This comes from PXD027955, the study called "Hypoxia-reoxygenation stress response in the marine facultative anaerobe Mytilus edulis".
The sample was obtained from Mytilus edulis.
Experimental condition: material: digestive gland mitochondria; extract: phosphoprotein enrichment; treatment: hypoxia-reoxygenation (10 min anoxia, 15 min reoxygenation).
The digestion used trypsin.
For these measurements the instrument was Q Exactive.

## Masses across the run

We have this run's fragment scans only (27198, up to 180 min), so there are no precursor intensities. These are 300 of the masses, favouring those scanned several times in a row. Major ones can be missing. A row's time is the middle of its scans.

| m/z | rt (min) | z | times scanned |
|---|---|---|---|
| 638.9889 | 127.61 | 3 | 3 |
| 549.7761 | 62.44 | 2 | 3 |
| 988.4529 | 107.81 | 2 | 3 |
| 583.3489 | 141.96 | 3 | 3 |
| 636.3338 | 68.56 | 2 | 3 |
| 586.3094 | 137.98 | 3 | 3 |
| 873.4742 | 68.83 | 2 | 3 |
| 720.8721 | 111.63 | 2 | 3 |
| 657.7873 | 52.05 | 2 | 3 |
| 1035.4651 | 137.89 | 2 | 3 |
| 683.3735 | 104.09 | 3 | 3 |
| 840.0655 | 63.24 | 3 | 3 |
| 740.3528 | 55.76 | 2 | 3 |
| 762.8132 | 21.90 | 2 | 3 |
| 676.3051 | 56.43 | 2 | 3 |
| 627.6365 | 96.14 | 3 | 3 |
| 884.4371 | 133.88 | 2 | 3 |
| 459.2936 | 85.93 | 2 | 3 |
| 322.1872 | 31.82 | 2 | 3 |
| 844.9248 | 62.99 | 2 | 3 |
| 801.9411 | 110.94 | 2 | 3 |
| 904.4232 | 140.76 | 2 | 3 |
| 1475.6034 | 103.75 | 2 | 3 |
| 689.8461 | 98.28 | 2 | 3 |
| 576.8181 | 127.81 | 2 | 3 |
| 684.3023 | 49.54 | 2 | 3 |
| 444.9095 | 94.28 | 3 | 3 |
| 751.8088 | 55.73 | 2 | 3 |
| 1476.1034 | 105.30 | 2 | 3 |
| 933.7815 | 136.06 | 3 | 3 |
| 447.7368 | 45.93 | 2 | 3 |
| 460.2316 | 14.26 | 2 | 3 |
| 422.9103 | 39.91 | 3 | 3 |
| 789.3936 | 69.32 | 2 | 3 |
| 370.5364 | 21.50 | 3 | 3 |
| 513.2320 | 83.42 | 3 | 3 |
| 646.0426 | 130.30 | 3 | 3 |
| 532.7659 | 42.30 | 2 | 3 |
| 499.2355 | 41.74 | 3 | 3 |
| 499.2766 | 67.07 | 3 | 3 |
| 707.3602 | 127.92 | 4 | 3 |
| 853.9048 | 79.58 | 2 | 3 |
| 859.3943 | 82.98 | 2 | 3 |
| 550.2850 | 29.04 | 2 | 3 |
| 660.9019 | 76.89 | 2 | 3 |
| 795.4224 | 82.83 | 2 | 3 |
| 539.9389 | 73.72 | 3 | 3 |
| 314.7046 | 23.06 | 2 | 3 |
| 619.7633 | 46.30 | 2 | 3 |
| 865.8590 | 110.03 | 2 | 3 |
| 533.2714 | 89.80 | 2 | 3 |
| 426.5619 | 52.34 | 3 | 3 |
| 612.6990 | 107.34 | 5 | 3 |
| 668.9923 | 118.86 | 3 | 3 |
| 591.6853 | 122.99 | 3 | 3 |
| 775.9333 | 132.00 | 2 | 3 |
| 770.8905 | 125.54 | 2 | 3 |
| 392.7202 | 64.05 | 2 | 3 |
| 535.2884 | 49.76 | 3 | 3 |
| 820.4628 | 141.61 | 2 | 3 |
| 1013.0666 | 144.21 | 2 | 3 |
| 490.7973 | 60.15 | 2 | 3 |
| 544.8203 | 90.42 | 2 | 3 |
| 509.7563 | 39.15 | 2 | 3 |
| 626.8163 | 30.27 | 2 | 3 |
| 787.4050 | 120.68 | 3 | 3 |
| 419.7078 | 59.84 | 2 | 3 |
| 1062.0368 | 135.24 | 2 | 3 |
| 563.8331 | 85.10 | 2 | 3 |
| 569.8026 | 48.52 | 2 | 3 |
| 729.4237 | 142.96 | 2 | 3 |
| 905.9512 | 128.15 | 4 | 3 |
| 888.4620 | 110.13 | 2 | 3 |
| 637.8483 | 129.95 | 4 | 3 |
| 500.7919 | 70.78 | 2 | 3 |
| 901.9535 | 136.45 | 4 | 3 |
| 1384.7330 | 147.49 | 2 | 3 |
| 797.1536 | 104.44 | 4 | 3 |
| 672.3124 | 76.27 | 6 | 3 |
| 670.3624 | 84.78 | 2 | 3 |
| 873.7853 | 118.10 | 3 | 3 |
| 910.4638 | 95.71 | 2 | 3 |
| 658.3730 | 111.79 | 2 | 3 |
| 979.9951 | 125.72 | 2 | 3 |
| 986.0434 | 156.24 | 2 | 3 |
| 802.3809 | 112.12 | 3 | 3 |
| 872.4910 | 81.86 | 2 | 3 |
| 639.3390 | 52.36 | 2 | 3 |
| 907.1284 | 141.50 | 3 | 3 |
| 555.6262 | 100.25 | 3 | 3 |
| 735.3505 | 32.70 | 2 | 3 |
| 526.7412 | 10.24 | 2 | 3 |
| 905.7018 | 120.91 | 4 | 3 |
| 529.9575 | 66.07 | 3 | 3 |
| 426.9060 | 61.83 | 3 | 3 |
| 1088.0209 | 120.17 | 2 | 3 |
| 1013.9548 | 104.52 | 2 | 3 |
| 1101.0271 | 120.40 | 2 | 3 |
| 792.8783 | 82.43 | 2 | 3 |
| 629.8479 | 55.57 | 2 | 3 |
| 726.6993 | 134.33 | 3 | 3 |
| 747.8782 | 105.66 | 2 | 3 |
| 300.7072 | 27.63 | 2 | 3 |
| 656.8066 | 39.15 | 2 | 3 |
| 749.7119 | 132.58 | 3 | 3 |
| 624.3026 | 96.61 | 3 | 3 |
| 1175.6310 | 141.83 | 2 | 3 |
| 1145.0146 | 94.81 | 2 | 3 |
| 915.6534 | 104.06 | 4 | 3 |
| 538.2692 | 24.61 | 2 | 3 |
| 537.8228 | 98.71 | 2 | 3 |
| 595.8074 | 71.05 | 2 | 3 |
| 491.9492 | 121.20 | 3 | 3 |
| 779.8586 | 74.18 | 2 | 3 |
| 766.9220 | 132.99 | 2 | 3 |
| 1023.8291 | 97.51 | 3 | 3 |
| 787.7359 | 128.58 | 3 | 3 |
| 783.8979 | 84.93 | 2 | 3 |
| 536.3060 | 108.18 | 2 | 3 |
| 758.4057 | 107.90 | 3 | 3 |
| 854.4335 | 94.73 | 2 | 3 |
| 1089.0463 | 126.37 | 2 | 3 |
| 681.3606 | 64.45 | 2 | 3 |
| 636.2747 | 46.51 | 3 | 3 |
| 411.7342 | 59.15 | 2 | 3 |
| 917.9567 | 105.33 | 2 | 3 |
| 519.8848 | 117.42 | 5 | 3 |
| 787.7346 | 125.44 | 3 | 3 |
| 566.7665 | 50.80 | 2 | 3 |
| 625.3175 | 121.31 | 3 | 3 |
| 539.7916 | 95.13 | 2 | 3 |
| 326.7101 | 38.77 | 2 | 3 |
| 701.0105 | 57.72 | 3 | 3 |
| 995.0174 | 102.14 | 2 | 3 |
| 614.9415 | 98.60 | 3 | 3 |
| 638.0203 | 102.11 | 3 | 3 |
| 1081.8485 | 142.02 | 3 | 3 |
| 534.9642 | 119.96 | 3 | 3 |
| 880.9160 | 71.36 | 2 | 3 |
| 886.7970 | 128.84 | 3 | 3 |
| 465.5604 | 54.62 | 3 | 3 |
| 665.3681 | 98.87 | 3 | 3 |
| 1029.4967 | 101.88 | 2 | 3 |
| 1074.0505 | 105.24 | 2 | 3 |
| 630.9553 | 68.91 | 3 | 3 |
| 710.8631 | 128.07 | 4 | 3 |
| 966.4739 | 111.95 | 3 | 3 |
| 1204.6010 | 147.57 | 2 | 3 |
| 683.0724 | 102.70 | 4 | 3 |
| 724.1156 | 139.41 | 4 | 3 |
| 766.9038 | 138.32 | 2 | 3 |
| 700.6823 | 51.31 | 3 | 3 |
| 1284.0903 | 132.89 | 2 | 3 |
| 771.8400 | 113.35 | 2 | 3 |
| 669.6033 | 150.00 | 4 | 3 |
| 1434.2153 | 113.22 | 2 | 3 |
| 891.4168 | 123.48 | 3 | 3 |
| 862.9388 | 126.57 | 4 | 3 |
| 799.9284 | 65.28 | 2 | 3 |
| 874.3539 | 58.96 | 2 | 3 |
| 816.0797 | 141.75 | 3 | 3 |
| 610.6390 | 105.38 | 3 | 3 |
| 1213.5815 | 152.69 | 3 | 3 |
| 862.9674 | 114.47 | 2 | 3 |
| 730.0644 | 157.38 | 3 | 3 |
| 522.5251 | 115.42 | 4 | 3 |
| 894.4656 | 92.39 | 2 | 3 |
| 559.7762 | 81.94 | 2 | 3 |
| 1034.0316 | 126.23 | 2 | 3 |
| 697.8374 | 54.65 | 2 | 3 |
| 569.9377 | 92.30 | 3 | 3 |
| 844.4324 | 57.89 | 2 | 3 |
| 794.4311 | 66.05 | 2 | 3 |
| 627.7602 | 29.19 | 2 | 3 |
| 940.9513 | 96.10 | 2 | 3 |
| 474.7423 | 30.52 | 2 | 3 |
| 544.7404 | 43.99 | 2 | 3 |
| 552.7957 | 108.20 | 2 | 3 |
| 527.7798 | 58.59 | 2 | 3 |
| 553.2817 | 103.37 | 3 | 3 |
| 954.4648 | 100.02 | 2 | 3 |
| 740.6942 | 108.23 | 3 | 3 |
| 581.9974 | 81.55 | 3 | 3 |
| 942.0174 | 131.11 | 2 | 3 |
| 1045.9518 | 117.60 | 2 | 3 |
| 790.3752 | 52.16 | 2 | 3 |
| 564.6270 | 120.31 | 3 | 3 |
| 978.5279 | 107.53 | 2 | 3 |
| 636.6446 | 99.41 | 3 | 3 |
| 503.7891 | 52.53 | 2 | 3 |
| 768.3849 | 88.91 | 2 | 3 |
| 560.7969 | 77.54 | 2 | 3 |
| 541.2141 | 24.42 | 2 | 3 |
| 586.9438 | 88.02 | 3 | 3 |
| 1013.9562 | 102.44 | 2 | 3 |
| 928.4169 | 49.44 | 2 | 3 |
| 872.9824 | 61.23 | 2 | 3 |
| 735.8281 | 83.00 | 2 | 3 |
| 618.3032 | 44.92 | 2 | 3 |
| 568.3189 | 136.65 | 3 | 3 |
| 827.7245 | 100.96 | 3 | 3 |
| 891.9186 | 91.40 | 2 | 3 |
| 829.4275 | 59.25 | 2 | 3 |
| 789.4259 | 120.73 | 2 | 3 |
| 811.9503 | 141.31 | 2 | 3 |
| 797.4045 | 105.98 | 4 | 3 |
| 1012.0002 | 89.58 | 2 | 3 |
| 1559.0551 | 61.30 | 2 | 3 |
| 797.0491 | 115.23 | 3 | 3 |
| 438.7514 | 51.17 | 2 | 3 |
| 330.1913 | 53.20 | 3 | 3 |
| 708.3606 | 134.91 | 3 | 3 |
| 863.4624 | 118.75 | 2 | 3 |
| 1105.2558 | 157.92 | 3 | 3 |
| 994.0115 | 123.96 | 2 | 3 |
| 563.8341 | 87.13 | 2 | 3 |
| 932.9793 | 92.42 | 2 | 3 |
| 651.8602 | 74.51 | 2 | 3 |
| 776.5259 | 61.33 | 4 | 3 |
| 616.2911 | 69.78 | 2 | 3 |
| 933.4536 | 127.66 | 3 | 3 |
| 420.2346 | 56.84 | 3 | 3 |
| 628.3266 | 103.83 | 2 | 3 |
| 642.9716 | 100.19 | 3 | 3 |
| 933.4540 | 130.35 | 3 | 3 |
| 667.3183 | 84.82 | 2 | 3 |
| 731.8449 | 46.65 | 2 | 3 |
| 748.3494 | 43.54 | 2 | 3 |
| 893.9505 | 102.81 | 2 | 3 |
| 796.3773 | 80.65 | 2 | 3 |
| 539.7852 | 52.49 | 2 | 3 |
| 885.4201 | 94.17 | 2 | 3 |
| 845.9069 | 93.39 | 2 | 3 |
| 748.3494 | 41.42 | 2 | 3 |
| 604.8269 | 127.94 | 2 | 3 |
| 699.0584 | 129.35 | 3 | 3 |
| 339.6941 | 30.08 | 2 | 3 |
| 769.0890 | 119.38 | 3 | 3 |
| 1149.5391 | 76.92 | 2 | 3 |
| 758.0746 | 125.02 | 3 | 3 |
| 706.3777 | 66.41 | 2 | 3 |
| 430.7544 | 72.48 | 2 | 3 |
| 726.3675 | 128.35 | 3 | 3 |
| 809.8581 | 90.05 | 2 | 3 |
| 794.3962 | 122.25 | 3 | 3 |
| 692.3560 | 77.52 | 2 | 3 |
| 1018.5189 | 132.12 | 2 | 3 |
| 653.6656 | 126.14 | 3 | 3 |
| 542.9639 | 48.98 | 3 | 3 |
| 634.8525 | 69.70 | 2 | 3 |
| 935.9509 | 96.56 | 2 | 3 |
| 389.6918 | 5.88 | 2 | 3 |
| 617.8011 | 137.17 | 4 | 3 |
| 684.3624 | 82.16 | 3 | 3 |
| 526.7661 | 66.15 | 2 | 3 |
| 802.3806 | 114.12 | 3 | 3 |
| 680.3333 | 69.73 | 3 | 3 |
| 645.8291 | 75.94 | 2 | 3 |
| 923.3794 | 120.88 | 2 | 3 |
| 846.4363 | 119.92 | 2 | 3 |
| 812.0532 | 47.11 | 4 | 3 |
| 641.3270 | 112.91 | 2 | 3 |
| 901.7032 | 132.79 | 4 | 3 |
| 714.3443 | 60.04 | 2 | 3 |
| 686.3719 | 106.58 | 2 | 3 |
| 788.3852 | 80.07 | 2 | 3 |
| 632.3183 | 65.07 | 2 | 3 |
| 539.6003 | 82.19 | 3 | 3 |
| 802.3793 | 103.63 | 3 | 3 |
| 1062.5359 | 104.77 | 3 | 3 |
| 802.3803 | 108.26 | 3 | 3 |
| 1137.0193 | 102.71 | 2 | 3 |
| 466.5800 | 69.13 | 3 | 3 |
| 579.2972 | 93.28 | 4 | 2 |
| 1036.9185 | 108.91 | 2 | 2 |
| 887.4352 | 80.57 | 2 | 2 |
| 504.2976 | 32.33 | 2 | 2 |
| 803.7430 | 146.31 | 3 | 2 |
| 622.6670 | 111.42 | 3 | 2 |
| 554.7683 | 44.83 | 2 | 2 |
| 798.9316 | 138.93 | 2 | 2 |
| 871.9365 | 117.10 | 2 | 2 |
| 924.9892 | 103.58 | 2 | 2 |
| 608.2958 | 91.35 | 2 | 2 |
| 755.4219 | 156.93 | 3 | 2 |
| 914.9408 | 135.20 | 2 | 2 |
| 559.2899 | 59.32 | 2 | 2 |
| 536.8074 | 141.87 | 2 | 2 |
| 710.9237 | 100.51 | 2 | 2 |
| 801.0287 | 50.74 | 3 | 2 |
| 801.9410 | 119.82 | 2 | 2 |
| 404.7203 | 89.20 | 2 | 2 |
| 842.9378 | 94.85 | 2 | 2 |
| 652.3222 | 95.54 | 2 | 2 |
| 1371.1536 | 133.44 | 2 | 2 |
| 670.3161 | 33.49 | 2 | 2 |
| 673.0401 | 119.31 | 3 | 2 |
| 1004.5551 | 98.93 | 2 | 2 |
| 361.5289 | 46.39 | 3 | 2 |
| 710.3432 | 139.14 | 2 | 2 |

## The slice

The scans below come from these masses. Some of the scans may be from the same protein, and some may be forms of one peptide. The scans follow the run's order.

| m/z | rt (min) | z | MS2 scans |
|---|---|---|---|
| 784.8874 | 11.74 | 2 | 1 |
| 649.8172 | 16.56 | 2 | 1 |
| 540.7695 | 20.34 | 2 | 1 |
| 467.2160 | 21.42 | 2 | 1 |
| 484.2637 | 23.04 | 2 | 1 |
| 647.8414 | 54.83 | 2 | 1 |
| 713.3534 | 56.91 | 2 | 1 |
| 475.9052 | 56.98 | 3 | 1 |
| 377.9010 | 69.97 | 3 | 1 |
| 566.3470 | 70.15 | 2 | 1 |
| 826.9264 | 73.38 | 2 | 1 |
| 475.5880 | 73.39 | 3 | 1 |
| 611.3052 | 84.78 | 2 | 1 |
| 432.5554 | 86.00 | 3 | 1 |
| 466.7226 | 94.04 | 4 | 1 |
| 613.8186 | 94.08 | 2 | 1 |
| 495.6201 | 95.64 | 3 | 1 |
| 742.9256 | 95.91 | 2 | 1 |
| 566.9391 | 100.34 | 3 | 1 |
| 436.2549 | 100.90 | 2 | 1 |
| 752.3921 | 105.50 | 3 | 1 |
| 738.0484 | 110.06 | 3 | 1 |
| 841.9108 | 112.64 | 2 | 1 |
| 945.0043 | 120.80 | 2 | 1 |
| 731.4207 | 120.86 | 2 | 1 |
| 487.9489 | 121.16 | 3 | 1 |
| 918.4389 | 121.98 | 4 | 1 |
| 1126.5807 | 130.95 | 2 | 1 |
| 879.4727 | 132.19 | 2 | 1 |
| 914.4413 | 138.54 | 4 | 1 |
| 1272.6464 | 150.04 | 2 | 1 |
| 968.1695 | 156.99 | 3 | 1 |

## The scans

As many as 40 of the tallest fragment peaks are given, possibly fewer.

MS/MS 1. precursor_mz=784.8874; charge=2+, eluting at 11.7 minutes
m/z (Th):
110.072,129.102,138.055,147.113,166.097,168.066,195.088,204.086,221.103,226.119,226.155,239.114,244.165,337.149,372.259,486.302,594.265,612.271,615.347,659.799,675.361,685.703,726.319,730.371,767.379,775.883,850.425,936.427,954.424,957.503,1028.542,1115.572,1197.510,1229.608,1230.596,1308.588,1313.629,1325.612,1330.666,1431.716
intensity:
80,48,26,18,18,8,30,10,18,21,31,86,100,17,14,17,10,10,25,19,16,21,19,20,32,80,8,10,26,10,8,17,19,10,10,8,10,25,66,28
Best candidate: HTTNSANLDENKPK (secure)
Source protein: protein-tyrosine-phosphatase (MEDL_67683, A0A8S3VEM1)
Marked peaks:
y1 +K	147.11
y2 +P	244.17
y3 +K	372.26
y4 +N	486.30
y5 +E	615.35
y6 +D	730.37
y8 +NL	957.50
y9 +A	1028.54
y10 +S	1115.57
y11 +N	1229.61
y12 +T	1330.67
y13 +T	1431.72
b2 +HT	239.11
b6	612.27
b7 +N	726.32
b9 +LD	954.42
b11 +EN	1197.51
b12 +K	1325.61
y1-H2O	129.10
y2-H2O	226.16
y12-NH3	1313.63
b2-H2O	221.10
b6-H2O	594.27
b9-H2O	936.43
b12-NH3	1308.59
prec-H2O²⁺	775.88
immonium H	110.07

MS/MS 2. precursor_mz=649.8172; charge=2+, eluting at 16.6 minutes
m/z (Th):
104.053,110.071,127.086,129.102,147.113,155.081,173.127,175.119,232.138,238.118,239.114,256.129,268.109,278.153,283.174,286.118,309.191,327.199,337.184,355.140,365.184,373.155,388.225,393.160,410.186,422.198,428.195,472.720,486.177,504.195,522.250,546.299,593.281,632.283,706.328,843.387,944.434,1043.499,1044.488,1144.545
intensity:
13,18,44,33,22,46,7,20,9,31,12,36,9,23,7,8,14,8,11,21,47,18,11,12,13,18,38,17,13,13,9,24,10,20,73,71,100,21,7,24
Best candidate: GPTVTHC(cam)SAGVGR (secure)
Source protein: protein-tyrosine-phosphatase (MEDL_67683, A0A8S3VEM1)
Marked peaks:
y1 +R	175.12
y2 +G	232.14
y4 +GV	388.23
y6 +SA	546.30
y7 +C(cam)	706.33
y8 +H	843.39
y8²⁺	422.20
y9 +T	944.43
y9²⁺	472.72
y10 +V	1043.50
y10²⁺	522.25
y11 +T	1144.55
b2 +GP	155.08
b3 +T	256.13
b3-H2O	238.12
b4-H2O	337.18
a2	127.09
int TH	239.11
int THC(cam)S	486.18
immonium H	110.07

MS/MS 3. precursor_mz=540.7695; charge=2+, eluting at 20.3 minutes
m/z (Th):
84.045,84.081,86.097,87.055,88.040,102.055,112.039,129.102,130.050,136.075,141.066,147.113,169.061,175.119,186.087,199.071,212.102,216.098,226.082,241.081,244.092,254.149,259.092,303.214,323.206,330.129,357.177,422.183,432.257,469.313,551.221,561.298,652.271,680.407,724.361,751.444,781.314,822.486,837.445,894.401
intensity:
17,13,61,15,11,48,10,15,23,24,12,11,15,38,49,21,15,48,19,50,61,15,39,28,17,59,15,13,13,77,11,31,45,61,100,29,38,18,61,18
Best candidate: NEIYEEKR (secure)
Source protein: fatty acid amide hydrolase (MEDL_43801, A0A8S3TKX3)
Marked peaks:
y1 +R	175.12
y2 +K	303.21
y3 +E	432.26
y4 +E	561.30
y5 +Y	724.36
y6 +I	837.45
b2 +NE	244.09
b3 +I	357.18
b2-H2O	226.08
a1	87.06
a2	216.10
int EE-H2O	241.08
int EE	259.09
immonium E-H2O	84.05
immonium K-NH3	84.08
immonium L/I	86.10
immonium E	102.06
immonium Y	136.08

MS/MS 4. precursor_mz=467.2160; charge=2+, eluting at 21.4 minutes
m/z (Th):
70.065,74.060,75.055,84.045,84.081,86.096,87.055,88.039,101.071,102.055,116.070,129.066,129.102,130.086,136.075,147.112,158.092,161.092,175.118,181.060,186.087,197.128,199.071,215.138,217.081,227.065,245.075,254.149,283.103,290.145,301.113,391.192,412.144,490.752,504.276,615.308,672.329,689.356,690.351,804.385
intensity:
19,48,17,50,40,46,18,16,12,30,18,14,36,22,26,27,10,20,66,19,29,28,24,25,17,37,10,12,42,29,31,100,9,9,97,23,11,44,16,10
Best candidate: EDGQLTDR (secure)
Source protein: Dystroglycan 1 (MEDL_35925, A0A8S3T149)
Marked peaks:
y1 +R	175.12
y2 +D	290.15
y3 +T	391.19
y4 +L	504.28
y6 +GQ	689.36
y7 +D	804.39
b2 +ED	245.08
y1-NH3	158.09
y5-NH3	615.31
y6-NH3	672.33
b2-H2O	227.07
b4-H2O	412.14
a1	102.06
a2	217.08
int GQ	186.09
int LT-H2O	197.13
int LT	215.14
int DGQ	301.11
immonium T	74.06
immonium E-H2O	84.05
immonium L/I	86.10
immonium D	88.04
immonium Q	101.07

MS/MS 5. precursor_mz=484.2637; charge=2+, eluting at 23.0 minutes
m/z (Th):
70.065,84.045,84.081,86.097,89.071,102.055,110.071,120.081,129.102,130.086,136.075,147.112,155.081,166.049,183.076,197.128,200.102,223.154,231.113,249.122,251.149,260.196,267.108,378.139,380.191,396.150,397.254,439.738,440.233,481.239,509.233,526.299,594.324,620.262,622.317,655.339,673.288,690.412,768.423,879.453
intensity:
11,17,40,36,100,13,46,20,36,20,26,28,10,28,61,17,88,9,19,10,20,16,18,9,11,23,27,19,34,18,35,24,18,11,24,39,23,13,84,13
Best candidate: AQLEEHLK (secure)
Source protein: fatty acid amide hydrolase (MEDL_43801, A0A8S3TKX3)
Marked peaks:
y1 +K	147.11
y2 +L	260.20
y3 +H	397.25
y4 +E	526.30
y5 +E	655.34
y6 +L	768.42
b2 +AQ	200.10
y1-H2O	129.10
y1-NH3	130.09
y7-NH3	879.45
y7-H2O²⁺	439.74
y7-NH3²⁺	440.23
b2-NH3	183.08
int HL-CO	223.15
int HL	251.15
int EH	267.11
int EEH-H2O	378.14
int EHL	380.19
int EEH	396.15
int LEEH	509.23
immonium E-H2O	84.05
immonium K-NH3	84.08
immonium L/I	86.10
immonium E	102.06
immonium H	110.07

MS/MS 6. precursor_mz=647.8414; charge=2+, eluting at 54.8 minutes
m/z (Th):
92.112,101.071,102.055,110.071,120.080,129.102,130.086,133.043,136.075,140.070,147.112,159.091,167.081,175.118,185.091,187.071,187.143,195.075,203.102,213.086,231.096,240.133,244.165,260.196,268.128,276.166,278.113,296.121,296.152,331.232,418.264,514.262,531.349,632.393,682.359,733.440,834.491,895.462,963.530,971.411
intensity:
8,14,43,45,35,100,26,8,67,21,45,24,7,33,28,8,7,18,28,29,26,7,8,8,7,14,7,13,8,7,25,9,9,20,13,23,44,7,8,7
Best candidate: ETTETTTLSAIK (secure)
Source protein: non-specific serine/threonine protein kinase (MEDL_58966, A0A8S3UKW2)
Marked peaks:
y1 +K	147.11
y2 +I	260.20
y3 +A	331.23
y4 +S	418.26
y5 +L	531.35
y6 +T	632.39
y7 +T	733.44
y8 +T	834.49
y9 +E	963.53
b2 +ET	231.10
y1-H2O	129.10
y1-NH3	130.09
b2-H2O	213.09
a1	102.06
a2	203.10

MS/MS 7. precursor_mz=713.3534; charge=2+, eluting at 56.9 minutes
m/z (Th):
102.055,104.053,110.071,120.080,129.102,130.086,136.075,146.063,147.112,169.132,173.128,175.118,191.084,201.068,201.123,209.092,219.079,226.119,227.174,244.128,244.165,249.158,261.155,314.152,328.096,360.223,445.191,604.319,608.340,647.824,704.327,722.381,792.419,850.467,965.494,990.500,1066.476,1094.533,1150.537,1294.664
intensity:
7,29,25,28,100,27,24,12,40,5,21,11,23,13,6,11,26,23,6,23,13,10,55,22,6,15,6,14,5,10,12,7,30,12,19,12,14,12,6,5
Best candidate: MSLEDKNTFVNK (secure)
Source protein: Dystroglycan 1 (MEDL_35925, A0A8S3T149)
Marked peaks:
y1 +K	147.11
y2 +N	261.16
y3 +V	360.22
y5 +TF	608.34
y6 +N	722.38
y7 +K	850.47
y8 +D	965.49
y9 +E	1094.53
y10²⁺ +L	604.32
y11 +S	1294.66
y11²⁺	647.82
b2 +MS	219.08
b6	704.33
b9 +NTF	1066.48
y1-H2O	129.10
y1-NH3	130.09
y2-NH3	244.13
b2-H2O	201.07
b3-H2O	314.15
a2	191.08
int SL-CO	173.13
int SL	201.12
int SLED	445.19
immonium E	102.06
immonium M	104.05
immonium F	120.08

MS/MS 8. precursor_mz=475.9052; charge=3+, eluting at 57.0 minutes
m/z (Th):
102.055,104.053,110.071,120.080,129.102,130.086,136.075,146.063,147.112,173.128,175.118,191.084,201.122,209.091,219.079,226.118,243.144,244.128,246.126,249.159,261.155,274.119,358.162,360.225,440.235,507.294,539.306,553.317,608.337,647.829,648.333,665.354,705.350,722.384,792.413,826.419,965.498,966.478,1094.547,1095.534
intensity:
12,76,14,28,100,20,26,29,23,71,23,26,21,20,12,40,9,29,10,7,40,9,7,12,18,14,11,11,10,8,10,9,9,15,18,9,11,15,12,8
The same neutral mass as scan 7, in a different charge state and at about the same time. Recurring here: that scan's y1, y2, y3, y5, y6, y8, y9 and y11²⁺.
Best candidate: MSLEDKNTFVNK (secure)
Source protein: Dystroglycan 1 (MEDL_35925, A0A8S3T149)
Marked peaks:
y1 +K	147.11
y2 +N	261.16
y3 +V	360.23
y4 +F	507.29
y5 +T	608.34
y6 +N	722.38
y8 +DK	965.50
y9 +E	1094.55
y11²⁺ +SL	647.83
b2 +MS	219.08
y1-H2O	129.10
y1-NH3	130.09
y2-H2O	243.14
y2-NH3	244.13
y6-NH3	705.35
a2	191.08
int SL-CO	173.13
int SL	201.12
int LED	358.16
immonium E	102.06
immonium M	104.05
immonium F	120.08
y11²⁺+i	648.33

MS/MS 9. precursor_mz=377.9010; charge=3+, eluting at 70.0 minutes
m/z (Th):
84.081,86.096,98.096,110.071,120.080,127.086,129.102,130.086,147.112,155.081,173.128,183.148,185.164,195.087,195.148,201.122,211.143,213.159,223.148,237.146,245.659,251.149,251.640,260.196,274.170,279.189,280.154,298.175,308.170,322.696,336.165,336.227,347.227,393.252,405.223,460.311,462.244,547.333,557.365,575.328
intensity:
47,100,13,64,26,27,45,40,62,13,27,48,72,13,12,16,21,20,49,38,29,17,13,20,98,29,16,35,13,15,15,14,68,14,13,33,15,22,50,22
Best candidate: GPLHGIPISLK (secure)
Source protein: fatty acid amide hydrolase (MEDL_43801, A0A8S3TKX3)
Marked peaks:
y1 +K	147.11
y2 +L	260.20
y3 +S	347.23
y4 +I	460.31
y5 +P	557.37
y5²⁺	279.19
b2 +GP	155.08
b4 +LH	405.22
b5 +G	462.24
b6 +I	575.33
y1-H2O	129.10
y1-NH3	130.09
a2	127.09
a6	547.33
int IS-CO	173.13
int PL-CO	183.15
int HG	195.09
int IS	201.12
int PL	211.14
int LH	251.15
int PIS	298.18
int LHG	308.17
immonium K-NH3	84.08
immonium L/I	86.10
immonium H	110.07

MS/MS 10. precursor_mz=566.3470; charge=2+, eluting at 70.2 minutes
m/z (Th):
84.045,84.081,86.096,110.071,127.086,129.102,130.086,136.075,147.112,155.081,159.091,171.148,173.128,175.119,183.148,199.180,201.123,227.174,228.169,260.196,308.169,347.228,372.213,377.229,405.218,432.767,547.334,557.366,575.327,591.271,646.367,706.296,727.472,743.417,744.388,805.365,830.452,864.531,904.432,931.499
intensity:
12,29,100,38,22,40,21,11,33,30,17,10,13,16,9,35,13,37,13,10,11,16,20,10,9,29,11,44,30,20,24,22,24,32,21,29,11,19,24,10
The same neutral mass as scan 9, in a different charge state and at about the same time. Shared peaks include that scan's b2, b4, b6, y1, y2, y3 and y5.
Best candidate: GPLHGIPISLK (secure)
Source protein: fatty acid amide hydrolase (MEDL_43801, A0A8S3TKX3)
Marked peaks:
y1 +K	147.11
y2 +L	260.20
y3 +S	347.23
y5 +PI	557.37
y7 +GI	727.47
y8 +H	864.53
y8²⁺	432.77
b2 +GP	155.08
b4 +LH	405.22
b6 +GI	575.33
y1-H2O	129.10
y1-NH3	130.09
a2	127.09
a4	377.23
a6	547.33
int IS-CO	173.13
int IS	201.12
int LHG	308.17
immonium K-NH3	84.08
immonium L/I	86.10
immonium H	110.07
Further peaks fit a co-eluting peptide: LLVVDAETDR (2+), giving y1 175.12, b2 227.17, y5 591.27, y6 706.30, y7 805.37, y8 904.43

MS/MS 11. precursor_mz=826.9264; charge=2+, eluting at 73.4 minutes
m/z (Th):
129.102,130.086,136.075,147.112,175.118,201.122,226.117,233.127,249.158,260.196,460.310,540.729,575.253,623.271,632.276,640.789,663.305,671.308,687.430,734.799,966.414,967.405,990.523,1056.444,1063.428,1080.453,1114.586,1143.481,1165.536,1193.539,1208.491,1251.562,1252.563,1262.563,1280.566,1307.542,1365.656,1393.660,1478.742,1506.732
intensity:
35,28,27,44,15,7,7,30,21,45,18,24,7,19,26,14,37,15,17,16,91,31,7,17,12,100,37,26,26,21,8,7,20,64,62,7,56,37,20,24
Best candidate: IYRDDSTDNISILK (secure)
Source protein: Dystroglycan 1 (MEDL_35925, A0A8S3T149)
Marked peaks:
y1 +K	147.11
y2 +L	260.20
y4 +SI	460.31
y6 +NI	687.43
b5	663.31
b8 +STD	966.41
b9 +N	1080.45
b9²⁺	540.73
b10 +I	1193.54
b11 +S	1280.57
b11²⁺	640.79
b12 +I	1393.66
b13 +L	1506.73
y1-H2O	129.10
y1-NH3	130.09
b9-NH3	1063.43
b11-H2O	1262.56
b11-NH3²⁺	632.28
a2	249.16
a10	1165.54
a12	1365.66
a13	1478.74
int IS	201.12
immonium Y	136.08

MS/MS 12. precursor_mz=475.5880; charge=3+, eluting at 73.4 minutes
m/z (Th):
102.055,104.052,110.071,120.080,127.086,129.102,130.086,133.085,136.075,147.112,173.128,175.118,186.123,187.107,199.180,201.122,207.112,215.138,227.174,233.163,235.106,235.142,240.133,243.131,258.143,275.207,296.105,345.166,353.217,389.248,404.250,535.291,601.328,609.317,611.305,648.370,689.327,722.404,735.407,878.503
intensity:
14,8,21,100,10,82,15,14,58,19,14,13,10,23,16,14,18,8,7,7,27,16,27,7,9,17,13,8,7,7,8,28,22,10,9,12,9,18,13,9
Best candidate: EKLEEFLMEKK with an M+1 precursor (secure)
Source protein: fatty acid amide hydrolase (MEDL_43801, A0A8S3TKX3)
Marked peaks:
y1 +K	147.11
y2 +K	275.21
y3 +E	404.25
y4 +M	535.29
y5 +L	648.37
b2 +EK	258.14
y1-H2O	129.10
y1-NH3	130.09
b2-H2O	240.13
b3-H2O	353.22
b5-H2O	611.31
a1	102.06
immonium M	104.05
immonium F	120.08

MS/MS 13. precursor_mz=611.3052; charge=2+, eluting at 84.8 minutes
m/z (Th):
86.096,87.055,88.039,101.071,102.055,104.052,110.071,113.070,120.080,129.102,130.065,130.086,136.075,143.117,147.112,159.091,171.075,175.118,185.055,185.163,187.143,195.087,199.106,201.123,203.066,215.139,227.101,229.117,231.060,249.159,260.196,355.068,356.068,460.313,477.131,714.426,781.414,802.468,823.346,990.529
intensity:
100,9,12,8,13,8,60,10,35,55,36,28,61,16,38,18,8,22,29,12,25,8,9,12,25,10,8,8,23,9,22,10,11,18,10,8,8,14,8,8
Best candidate: DDSTDNISILK with an M+1 precursor (secure)
Source protein: Dystroglycan 1 (MEDL_35925, A0A8S3T149)
Marked peaks:
y1 +K	147.11
y2 +L	260.20
y4 +SI	460.31
y7 +DNI	802.47
y9 +ST	990.53
b2 +DD	231.06
y1-H2O	129.10
y1-NH3	130.09
a1	88.04
a2	203.07
immonium L/I	86.10
immonium N	87.06

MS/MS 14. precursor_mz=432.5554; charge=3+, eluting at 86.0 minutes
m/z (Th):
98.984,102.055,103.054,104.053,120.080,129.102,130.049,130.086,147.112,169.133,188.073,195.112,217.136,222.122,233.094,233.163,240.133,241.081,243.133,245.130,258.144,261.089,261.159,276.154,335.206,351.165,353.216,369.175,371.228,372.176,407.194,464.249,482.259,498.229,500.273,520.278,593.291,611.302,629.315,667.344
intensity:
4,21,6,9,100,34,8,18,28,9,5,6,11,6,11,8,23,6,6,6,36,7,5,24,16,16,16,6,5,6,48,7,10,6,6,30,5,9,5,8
Best candidate: EKLEEFLMEK (secure)
Source protein: fatty acid amide hydrolase (MEDL_43801, A0A8S3TKX3)
Marked peaks:
y1 +K	147.11
y2 +E	276.15
y3 +M	407.19
y4 +L	520.28
y5 +F	667.34
b2 +EK	258.14
b3 +L	371.23
b4 +E	500.27
b5 +E	629.32
y1-H2O	129.10
y1-NH3	130.09
b2-H2O	240.13
b3-H2O	353.22
b4-H2O	482.26
b5-H2O	611.30
a1	102.06
int LM-CO	217.14
int ME-CO	233.09
int FL-CO	233.16
int LE	243.13
int LM	245.13
int ME	261.09
int FL	261.16
int LEE	372.18
immonium M	104.05
immonium F	120.08

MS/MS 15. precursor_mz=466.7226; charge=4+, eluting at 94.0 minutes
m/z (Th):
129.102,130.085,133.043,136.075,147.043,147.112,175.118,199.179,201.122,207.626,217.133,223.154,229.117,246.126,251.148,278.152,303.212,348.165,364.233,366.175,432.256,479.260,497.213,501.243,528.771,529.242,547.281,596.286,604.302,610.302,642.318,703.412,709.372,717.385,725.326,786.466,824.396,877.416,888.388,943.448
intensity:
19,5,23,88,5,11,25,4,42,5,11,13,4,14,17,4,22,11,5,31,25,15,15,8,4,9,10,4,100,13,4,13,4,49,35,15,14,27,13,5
Best candidate: YDIHIMDVC(cam)LGDEKR (secure)
Source protein: protein-tyrosine-phosphatase (MEDL_67683, A0A8S3VEM1)
Marked peaks:
y1 +R	175.12
y2 +K	303.21
y3 +E	432.26
y4 +D	547.28
y5 +G	604.30
y6 +L	717.39
y7 +C(cam)	877.42
b4	529.24
b5 +I	642.32
b7 +MD	888.39
y3-H2O²⁺	207.63
a4	501.24
int DI-CO	201.12
int IH-CO	223.15
int DI	229.12
int IH	251.15
int IHI	364.23
int DIH	366.18
int DIHI	479.26
int HIMD	497.21
immonium C(cam)	133.04
immonium Y	136.08

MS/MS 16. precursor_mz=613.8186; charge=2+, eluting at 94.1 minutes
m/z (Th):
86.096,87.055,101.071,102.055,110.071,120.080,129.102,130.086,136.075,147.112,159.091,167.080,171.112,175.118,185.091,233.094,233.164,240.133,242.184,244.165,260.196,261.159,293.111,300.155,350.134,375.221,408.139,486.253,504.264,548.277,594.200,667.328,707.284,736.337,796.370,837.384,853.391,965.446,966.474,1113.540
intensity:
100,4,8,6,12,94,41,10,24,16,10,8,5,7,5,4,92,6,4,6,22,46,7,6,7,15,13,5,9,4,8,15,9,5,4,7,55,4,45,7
Best candidate: LFIGEYEDLK (secure)
Source protein: protein-tyrosine-phosphatase (MEDL_67683, A0A8S3VEM1)
Marked peaks:
y1 +K	147.11
y2 +L	260.20
y3 +D	375.22
y4 +E	504.26
y5 +Y	667.33
y6 +E	796.37
y7 +G	853.39
y8 +I	966.47
y9 +F	1113.54
b2 +LF	261.16
y1-H2O	129.10
y1-NH3	130.09
y2-H2O	242.18
y4-H2O	486.25
a2	233.16
int IG	171.11
int EY	293.11
int IGE	300.16
int GEY	350.13
int YED	408.14
immonium L/I	86.10
immonium E	102.06
immonium F	120.08
immonium Y	136.08

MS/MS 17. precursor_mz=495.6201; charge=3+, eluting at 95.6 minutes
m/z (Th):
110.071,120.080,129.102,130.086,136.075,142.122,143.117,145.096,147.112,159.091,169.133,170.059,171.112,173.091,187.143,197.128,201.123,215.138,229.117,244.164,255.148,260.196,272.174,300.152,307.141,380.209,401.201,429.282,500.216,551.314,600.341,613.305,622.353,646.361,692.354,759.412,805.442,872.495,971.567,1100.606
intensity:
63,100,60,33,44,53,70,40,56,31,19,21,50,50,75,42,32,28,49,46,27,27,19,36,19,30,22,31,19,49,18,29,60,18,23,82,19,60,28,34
Best candidate: ITAVEVLHAYQIK (secure)
Source protein: fatty acid amide hydrolase (MEDL_43801, A0A8S3TKX3)
Marked peaks:
y1 +K	147.11
y2 +I	260.20
y4 +YQ	551.31
y5 +A	622.35
y6 +H	759.41
y6²⁺	380.21
y7 +L	872.50
y8 +V	971.57
y9 +E	1100.61
y10²⁺ +V	600.34
b2 +IT	215.14
y1-H2O	129.10
y1-NH3	130.09
b2-H2O	197.13
a2	187.14
int AV-CO	143.12
int TA-CO	145.10
int AV	171.11
int TA	173.09
int VE-CO	201.12
int VE	229.12
int AVE	300.15
int TAVE	401.20
immonium H	110.07
immonium Y	136.08

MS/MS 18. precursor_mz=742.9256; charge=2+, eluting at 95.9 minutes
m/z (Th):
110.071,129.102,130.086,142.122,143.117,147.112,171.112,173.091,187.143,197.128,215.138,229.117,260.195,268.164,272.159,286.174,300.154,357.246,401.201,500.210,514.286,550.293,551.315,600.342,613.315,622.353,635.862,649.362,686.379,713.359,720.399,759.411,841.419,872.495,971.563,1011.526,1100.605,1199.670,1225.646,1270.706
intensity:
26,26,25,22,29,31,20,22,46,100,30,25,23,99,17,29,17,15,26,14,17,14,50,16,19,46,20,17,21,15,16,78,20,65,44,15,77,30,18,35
The same neutral mass as scan 17, at another charge and at about the same time. Recurring here: that scan's y2, y4, y5, y6, y7, y8, y9 and y10²⁺.
Best candidate: ITAVEVLHAYQIK (secure)
Source protein: fatty acid amide hydrolase (MEDL_43801, A0A8S3TKX3)
Marked peaks:
y1 +K	147.11
y2 +I	260.20
y4 +YQ	551.32
y5 +A	622.35
y6 +H	759.41
y7 +L	872.50
y8 +V	971.56
y9 +E	1100.61
y10 +V	1199.67
y10²⁺	600.34
y11 +A	1270.71
y11²⁺	635.86
y12²⁺ +T	686.38
b2 +IT	215.14
b3 +A	286.17
b5 +VE	514.29
b11	1225.65
y1-H2O	129.10
y1-NH3	130.09
b2-H2O	197.13
b3-H2O	268.16
a2	187.14
int AV-CO	143.12
int AV	171.11
int TA	173.09
int VE	229.12
int TAV	272.16
int AVE	300.15
int TAVE	401.20
immonium H	110.07

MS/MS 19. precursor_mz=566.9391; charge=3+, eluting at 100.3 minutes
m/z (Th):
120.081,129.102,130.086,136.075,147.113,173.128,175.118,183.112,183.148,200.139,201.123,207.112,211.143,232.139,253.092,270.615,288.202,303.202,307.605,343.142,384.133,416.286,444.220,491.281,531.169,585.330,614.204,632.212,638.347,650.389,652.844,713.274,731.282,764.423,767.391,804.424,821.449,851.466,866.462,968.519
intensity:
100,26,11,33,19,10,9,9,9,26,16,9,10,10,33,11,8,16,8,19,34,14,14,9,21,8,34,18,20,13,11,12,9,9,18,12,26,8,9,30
Best candidate: DHMM(ox)TVFGNSFLGVK (probable); or DHM(ox)MTVFGNSFLGVK (outside chance)
Source protein: fatty acid amide hydrolase (MEDL_43801, A0A8S3TKX3)
Marked peaks for the leading candidate:
y1 +K	147.11
y3 +GV	303.20
y4 +L	416.29
y6 +SF	650.39
y7 +N	764.42
y8 +G	821.45
y9 +F	968.52
b2 +DH	253.09
b3 +M	384.13
b4 +M(ox)	531.17
b5 +T	632.21
b6 +V	731.28
y1-H2O	129.10
y1-NH3	130.09
y8-NH3	804.42
b5-H2O	614.20
b5-H2O²⁺	307.61
b6-H2O	713.27
int TV-CO	173.13
int TV-H2O	183.11
int TV	201.12
immonium F	120.08

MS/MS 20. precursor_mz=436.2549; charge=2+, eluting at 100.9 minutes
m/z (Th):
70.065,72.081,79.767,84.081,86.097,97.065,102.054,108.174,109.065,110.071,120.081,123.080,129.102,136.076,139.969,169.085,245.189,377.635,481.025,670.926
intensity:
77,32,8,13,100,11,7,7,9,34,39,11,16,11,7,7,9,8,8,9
Best candidate: unknown

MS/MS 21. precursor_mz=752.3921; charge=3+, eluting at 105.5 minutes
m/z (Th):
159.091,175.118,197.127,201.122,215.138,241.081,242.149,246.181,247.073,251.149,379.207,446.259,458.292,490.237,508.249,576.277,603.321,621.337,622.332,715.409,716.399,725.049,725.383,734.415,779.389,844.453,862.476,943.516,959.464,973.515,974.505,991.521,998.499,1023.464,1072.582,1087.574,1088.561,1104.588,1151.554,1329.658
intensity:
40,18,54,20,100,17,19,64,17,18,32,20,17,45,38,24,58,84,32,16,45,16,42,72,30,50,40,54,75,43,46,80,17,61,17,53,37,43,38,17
Best candidate: EIQHLIQEIKDESM(ox)VAEVK (secure)
Source protein: VPS4 (MEDL_13648, A0A8S3QQH7)
Marked peaks:
y2 +VK	246.18
y4 +AE	446.26
y7 +SM(ox)V	779.39
y9 +DE	1023.46
y10 +K	1151.55
y10²⁺	576.28
b4	508.25
b5 +L	621.34
b6 +I	734.42
b7 +Q	862.48
b8 +E	991.52
b9 +I	1104.59
y9-CH4SO	959.46
y17-NH3²⁺	998.50
b4-H2O	490.24
b5-H2O	603.32
b6-H2O	716.40
b7-H2O	844.45
b8-H2O	973.52
b8-NH3	974.51
b9-NH3	1087.57
a2	215.14
int IQ	242.15
int HL	251.15
int IQH	379.21

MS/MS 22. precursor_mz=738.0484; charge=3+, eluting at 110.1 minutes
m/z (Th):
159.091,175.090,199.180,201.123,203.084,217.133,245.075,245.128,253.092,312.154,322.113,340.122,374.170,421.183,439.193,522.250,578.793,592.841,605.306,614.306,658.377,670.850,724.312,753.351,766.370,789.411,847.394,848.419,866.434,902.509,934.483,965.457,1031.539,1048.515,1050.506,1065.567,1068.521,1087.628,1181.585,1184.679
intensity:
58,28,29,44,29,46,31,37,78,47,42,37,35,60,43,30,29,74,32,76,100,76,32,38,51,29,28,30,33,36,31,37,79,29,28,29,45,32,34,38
Best candidate: AMLESQGHTLIPFEPVDISK (probable)
Source protein: fatty acid amide hydrolase (MEDL_43801, A0A8S3TKX3)
Marked peaks:
y6	658.38
y8 +FE	934.48
y9 +P	1031.54
b2 +AM	203.08
b10	1068.52
b11 +I	1181.59
b10-H2O	1050.51
a2	175.09
int PVD	312.15
int PFE	374.17

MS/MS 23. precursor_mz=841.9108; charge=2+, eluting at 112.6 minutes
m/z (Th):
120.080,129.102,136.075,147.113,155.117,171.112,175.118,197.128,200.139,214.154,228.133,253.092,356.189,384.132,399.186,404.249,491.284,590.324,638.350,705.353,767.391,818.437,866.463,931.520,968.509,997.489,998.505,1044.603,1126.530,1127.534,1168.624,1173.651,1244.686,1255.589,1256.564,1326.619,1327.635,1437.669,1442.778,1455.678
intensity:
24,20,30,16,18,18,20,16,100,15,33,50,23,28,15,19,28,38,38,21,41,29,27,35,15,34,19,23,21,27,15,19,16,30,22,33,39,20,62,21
Best candidate: NIQAEEMVEFSSGLK with an M+1 precursor (probable)
Source protein: ATP synthase subunit alpha (MEDL_55948, A0A8S3UNN8)
Marked peaks:
y1 +K	147.11
y4 +SGL	404.25
y5 +S	491.28
y6 +F	638.35
y7 +E	767.39
y8 +V	866.46
y9 +M	997.49
y10 +E	1126.53
y11 +E	1255.59
y12 +A	1326.62
b2 +NI	228.13
b3 +Q	356.19
y1-H2O	129.10
y13-NH3	1437.67
a2	200.14
int GL	171.11
immonium F	120.08
y10+i	1127.53
Further peaks fit a co-eluting peptide: QLPTAELLLDGTSAVR (2+), giving y1 175.12, y6 590.32, y7 705.35, y8 818.44, y9 931.52, y10 1044.60, y11 1173.65, y12 1244.69, y14 1442.78

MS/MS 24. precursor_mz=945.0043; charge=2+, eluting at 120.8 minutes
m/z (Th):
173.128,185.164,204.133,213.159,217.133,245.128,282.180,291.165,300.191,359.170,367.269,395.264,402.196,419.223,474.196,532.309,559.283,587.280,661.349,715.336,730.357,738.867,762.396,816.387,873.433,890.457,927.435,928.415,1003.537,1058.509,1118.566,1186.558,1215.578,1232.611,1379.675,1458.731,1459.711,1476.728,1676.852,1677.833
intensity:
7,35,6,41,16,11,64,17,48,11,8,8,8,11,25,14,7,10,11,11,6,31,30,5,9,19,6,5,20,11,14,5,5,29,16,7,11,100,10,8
Best candidate: IVSLPFNDLQTELQSGK (secure)
Source protein: fatty acid amide hydrolase (MEDL_43801, A0A8S3TKX3)
Marked peaks:
y2 +GK	204.13
y3 +S	291.17
y4 +Q	419.22
y5 +L	532.31
y6 +E	661.35
y7 +T	762.40
y8 +Q	890.46
y9 +L	1003.54
y10 +D	1118.57
y11 +N	1232.61
y12 +F	1379.68
y13 +P	1476.73
y13²⁺	738.87
y15 +SL	1676.85
b2 +IV	213.16
b3 +S	300.19
y4-NH3	402.20
y8-NH3	873.43
y11-NH3	1215.58
y13-NH3	1459.71
y13-NH3²⁺	730.36
b3-H2O	282.18
b4-H2O	395.26
a2	185.16
int PF-CO	217.13
int PF	245.13
int PFN	359.17
int PFND	474.20
int PFNDL	587.28
int PFNDLQ	715.34

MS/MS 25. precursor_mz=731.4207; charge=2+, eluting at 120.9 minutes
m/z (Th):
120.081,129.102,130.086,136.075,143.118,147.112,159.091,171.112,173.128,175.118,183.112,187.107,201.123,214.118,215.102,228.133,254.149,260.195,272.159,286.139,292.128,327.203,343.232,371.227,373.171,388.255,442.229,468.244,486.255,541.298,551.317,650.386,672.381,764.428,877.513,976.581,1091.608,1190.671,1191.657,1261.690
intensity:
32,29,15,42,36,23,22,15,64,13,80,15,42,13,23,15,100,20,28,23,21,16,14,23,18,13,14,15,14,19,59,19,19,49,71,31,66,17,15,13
Best candidate: LSAVDVLNVYQIK (secure)
Source protein: fatty acid amide hydrolase (MEDL_43801, A0A8S3TKX3)
Marked peaks:
y1 +K	147.11
y2 +I	260.20
y3 +Q	388.26
y4 +Y	551.32
y5 +V	650.39
y6 +N	764.43
y7 +L	877.51
y8 +V	976.58
y9 +D	1091.61
y10 +V	1190.67
b2 +LS	201.12
b3 +A	272.16
b4 +V	371.23
b5 +D	486.26
y1-H2O	129.10
y1-NH3	130.09
b2-H2O	183.11
b3-H2O	254.15
b5-H2O	468.24
a2	173.13
a4	343.23
int AV-CO	143.12
int AV	171.11
int VD-CO	187.11
int NV	214.12
int VD	215.10
int LN	228.13
int AVD	286.14
int YQ	292.13
int VLN	327.20
int SAVD	373.17
int DVLN	442.23
immonium Y	136.08

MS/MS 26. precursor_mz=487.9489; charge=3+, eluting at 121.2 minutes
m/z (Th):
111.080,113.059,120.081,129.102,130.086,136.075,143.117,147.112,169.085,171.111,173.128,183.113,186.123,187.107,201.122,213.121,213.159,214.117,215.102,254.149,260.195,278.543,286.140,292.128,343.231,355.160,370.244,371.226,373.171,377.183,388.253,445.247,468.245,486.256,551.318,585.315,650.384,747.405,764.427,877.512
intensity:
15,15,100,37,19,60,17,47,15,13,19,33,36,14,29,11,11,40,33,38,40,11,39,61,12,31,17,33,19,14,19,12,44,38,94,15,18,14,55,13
Same neutral mass as scan 25, in a different charge state and at about the same time. Shared peaks include that scan's b5, y1, y2, y3, y4, y5, y6 and y7.
Best candidate: LSAVDVLNVYQIK (secure)
Source protein: fatty acid amide hydrolase (MEDL_43801, A0A8S3TKX3)
Marked peaks:
y1 +K	147.11
y2 +I	260.20
y3 +Q	388.25
y4 +Y	551.32
y5 +V	650.38
y6 +N	764.43
y7 +L	877.51
b2 +LS	201.12
b4 +AV	371.23
b5 +D	486.26
b6 +V	585.32
y1-H2O	129.10
y1-NH3	130.09
y3-H2O	370.24
y6-NH3	747.41
b2-H2O	183.11
b3-H2O	254.15
b5-H2O	468.25
a2	173.13
a4	343.23
int AV-CO	143.12
int AV	171.11
int NV-CO	186.12
int VD-CO	187.11
int VL	213.16
int NV	214.12
int VD	215.10
int AVD	286.14
int YQ	292.13
int SAVD	373.17
int NVY	377.18
immonium Y	136.08

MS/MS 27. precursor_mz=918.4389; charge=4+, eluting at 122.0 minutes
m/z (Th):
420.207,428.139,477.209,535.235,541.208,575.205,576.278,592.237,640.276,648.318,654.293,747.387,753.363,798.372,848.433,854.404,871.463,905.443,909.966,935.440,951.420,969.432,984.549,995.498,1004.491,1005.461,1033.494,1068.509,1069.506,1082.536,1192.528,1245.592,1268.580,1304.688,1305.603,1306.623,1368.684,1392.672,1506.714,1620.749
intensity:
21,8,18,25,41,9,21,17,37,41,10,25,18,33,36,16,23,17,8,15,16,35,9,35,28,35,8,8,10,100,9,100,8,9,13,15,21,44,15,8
Best candidate: LSDKGQNDFGTGQTLVNATPGPMAAEVDTLVSC(cam)M(ox)K with an M+2 precursor (uncertain)
Source protein: fatty acid amide hydrolase (MEDL_43801, A0A8S3TKX3), if the peptide is right
Marked peaks:
y4	541.21
y5 +V	640.28
y6 +L	753.36
y7 +T	854.40
y8 +D	969.43
y9 +V	1068.51
y11 +AE	1268.58
b9	1005.46
y4-CH4SO	477.21
y5-CH4SO	576.28
y8-H2O	951.42
b30-NH3²⁺	1506.71
y9+i	1069.51

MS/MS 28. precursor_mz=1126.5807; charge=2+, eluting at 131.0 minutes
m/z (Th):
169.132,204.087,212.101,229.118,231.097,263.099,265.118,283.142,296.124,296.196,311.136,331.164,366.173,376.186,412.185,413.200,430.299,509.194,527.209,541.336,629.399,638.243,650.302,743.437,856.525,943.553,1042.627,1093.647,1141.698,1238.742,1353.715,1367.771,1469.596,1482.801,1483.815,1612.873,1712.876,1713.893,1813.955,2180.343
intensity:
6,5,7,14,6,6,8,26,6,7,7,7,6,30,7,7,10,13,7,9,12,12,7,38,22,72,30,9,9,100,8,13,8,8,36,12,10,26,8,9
Best candidate: unidentified

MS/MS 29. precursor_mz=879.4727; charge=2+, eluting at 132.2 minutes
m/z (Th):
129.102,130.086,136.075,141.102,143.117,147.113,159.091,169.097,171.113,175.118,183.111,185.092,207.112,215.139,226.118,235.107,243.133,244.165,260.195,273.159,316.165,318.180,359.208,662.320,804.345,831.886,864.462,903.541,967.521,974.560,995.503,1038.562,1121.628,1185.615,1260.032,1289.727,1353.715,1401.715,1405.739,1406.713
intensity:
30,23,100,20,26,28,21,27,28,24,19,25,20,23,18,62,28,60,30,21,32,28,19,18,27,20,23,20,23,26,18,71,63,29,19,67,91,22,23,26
Best candidate: GLFSPAFANFM(ox)VTVIK (probable)
Source protein: Dystroglycan 1 (MEDL_35925, A0A8S3T149)
Marked peaks:
y1 +K	147.11
y2 +I	260.20
y8	967.52
y9 +A	1038.56
y10 +F	1185.62
y12 +PA	1353.72
b2 +GL	171.11
b3 +F	318.18
y1-H2O	129.10
y1-NH3	130.09
y9-CH4SO	974.56
y10-CH4SO	1121.63
y12-CH4SO	1289.73
a2	143.12
int PAF	316.17

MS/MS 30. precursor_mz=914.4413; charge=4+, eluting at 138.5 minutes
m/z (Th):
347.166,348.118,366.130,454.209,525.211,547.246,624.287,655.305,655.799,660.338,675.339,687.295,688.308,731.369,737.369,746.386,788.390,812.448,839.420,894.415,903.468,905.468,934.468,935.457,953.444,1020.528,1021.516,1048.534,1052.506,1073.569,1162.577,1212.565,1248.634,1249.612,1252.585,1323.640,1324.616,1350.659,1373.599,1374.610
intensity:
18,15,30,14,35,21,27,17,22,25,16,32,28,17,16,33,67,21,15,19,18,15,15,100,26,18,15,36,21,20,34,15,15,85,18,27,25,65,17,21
Best candidate: LSDKGQNDFGTGQTLVNATPGPMAAEVDTLVSC(cam)MK with an M+2 precursor (uncertain)
Source protein: fatty acid amide hydrolase (MEDL_43801, A0A8S3TKX3), if the peptide is right
Marked peaks:
y4	525.21
y5 +V	624.29
y6 +L	737.37
y8 +DT	953.44
y9 +V	1052.51
y11 +AE	1252.59
y12 +A	1323.64
y26²⁺	1324.62
b27²⁺	1350.66
int PGPMA	454.21

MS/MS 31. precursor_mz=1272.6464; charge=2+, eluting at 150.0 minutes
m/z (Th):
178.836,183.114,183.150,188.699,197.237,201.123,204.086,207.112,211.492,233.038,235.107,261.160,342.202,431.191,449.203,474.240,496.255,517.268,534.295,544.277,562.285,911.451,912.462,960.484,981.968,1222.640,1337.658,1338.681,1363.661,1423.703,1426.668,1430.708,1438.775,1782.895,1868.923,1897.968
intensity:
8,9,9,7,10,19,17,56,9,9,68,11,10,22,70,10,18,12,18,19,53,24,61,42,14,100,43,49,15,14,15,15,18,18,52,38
Best candidate: SFVDILSTDQVDPTISNTIMAFK with an M+2 precursor (probable)
Source protein: fatty acid amide hydrolase (MEDL_43801, A0A8S3TKX3)
Marked peaks:
y4	496.26
y8	911.45
y11 +PTI	1222.64
y12 +D	1337.66
b2 +SF	235.11
b4 +VD	449.20
b5 +I	562.29
b4-H2O	431.19
b5-H2O	544.28
b9-H2O	960.48
a2	207.11
int LS	201.12
int DIL	342.20
y8+i	912.46

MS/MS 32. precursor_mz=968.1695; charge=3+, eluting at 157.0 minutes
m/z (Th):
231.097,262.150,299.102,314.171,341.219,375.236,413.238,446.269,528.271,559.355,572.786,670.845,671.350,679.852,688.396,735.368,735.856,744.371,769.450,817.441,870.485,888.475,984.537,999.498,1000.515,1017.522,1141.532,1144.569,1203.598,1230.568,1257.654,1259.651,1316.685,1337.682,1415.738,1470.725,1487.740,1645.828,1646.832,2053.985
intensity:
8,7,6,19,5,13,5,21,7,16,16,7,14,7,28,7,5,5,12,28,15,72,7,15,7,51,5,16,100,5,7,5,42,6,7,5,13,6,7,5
Best candidate: ALEVDKLTNC(cam)ITEVIWEAEEIALSR (secure)
Source protein: fatty acid amide hydrolase (MEDL_43801, A0A8S3TKX3)
Marked peaks:
y2 +SR	262.15
y3 +L	375.24
y4 +A	446.27
y5 +I	559.36
y6 +E	688.40
y7 +E	817.44
y8 +A	888.48
y9 +E	1017.52
y10 +W	1203.60
y11 +I	1316.69
y12 +V	1415.74
y14 +TE	1645.83
b3 +ALE	314.17
b4 +V	413.24
b5 +D	528.27
b7 +KL	769.45
b8 +T	870.49
b9 +N	984.54
b10 +C(cam)	1144.57
b10²⁺	572.79
b11 +I	1257.65
b12²⁺ +T	679.85
b13 +E	1487.74
b13²⁺	744.37
y9-H2O	999.50
b12-H2O²⁺	670.85
b12-NH3²⁺	671.35
b13-NH3	1470.73
b13-H2O²⁺	735.37
b13-NH3²⁺	735.86
int TE	231.10
y14+i	1646.83

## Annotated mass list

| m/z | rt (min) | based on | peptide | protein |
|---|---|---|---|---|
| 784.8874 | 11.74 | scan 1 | HTTNSANLDENKPK | protein-tyrosine-phosphatase (A0A8S3VEM1) |
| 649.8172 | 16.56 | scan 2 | GPTVTHC(cam)SAGVGR | protein-tyrosine-phosphatase (A0A8S3VEM1) |
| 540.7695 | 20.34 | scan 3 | NEIYEEKR | fatty acid amide hydrolase (A0A8S3TKX3) |
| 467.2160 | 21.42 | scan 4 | EDGQLTDR | Dystroglycan 1 (A0A8S3T149) |
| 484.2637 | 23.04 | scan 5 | AQLEEHLK | fatty acid amide hydrolase (A0A8S3TKX3) |
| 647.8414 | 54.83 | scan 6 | ETTETTTLSAIK | non-specific serine/threonine protein kinase (A0A8S3UKW2) |
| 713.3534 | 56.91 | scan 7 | MSLEDKNTFVNK | Dystroglycan 1 (A0A8S3T149) |
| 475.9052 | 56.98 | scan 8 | MSLEDKNTFVNK | Dystroglycan 1 (A0A8S3T149) |
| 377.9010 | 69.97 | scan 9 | GPLHGIPISLK | fatty acid amide hydrolase (A0A8S3TKX3) |
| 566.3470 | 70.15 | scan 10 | GPLHGIPISLK | fatty acid amide hydrolase (A0A8S3TKX3) |
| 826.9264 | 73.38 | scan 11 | IYRDDSTDNISILK | Dystroglycan 1 (A0A8S3T149) |
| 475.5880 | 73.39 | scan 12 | EKLEEFLMEKK with an M+1 precursor | fatty acid amide hydrolase (A0A8S3TKX3) |
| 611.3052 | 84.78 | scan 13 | DDSTDNISILK with an M+1 precursor | Dystroglycan 1 (A0A8S3T149) |
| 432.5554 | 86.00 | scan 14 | EKLEEFLMEK | fatty acid amide hydrolase (A0A8S3TKX3) |
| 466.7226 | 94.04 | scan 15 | YDIHIMDVC(cam)LGDEKR | protein-tyrosine-phosphatase (A0A8S3VEM1) |
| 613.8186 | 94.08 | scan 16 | LFIGEYEDLK | protein-tyrosine-phosphatase (A0A8S3VEM1) |
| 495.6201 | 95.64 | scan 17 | ITAVEVLHAYQIK | fatty acid amide hydrolase (A0A8S3TKX3) |
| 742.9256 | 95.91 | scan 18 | ITAVEVLHAYQIK | fatty acid amide hydrolase (A0A8S3TKX3) |
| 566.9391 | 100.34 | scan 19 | DHMM(ox)TVFGNSFLGVK (site uncertain) | fatty acid amide hydrolase (A0A8S3TKX3) |
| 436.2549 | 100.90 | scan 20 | unlabelled | - |
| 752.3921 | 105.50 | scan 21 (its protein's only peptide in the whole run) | EIQHLIQEIKDESM(ox)VAEVK | VPS4 (A0A8S3QQH7) (rests on one peptide) |
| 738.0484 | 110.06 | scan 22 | AMLESQGHTLIPFEPVDISK | fatty acid amide hydrolase (A0A8S3TKX3) |
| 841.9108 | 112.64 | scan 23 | NIQAEEMVEFSSGLK with an M+1 precursor | ATP synthase subunit alpha (A0A8S3UNN8) |
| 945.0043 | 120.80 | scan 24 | IVSLPFNDLQTELQSGK | fatty acid amide hydrolase (A0A8S3TKX3) |
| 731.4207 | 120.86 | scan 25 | LSAVDVLNVYQIK | fatty acid amide hydrolase (A0A8S3TKX3) |
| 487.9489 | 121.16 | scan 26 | LSAVDVLNVYQIK | fatty acid amide hydrolase (A0A8S3TKX3) |
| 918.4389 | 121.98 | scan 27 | LSDKGQNDFGTGQTLVNATPGPMAAEVDTLVSC(cam)M(ox)K with an M+2 precursor (uncertain) | fatty acid amide hydrolase (A0A8S3TKX3), if the peptide is right |
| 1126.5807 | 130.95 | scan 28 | unlabelled | - |
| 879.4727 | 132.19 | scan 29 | GLFSPAFANFM(ox)VTVIK | Dystroglycan 1 (A0A8S3T149) |
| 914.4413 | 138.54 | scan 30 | LSDKGQNDFGTGQTLVNATPGPMAAEVDTLVSC(cam)MK with an M+2 precursor (uncertain) | fatty acid amide hydrolase (A0A8S3TKX3), if the peptide is right |
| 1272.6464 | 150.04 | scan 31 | SFVDILSTDQVDPTISNTIMAFK with an M+2 precursor | fatty acid amide hydrolase (A0A8S3TKX3) |
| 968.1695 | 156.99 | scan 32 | ALEVDKLTNC(cam)ITEVIWEAEEIALSR | fatty acid amide hydrolase (A0A8S3TKX3) |

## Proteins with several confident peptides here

- Scans 1, 2, 15 and 16: 4 peptides of protein-tyrosine-phosphatase (MEDL_67683, A0A8S3VEM1). These scans cover residues 835-844, 850-863, 976-990 and 1029-1041 of its 1117 residues.
- Scans 3, 5, 9, 10, 12, 14, 17, 18, 19, 22, 24, 25, 26, 31 and 32: 12 peptides of fatty acid amide hydrolase (MEDL_43801, A0A8S3TKX3). These scans cover residues 65-75, 88-142, 150-160, 334-341, 369-388, 404-426, 445-459, 627-634 and 663-675 of its 738 residues. Scans 27 and 30 may belong here too.
- Scans 4, 7, 8, 11, 13 and 29: 5 peptides of Dystroglycan 1 (MEDL_35925, A0A8S3T149). These scans cover residues 546-561, 600-613, 648-655 and 759-770 of its 869 residues.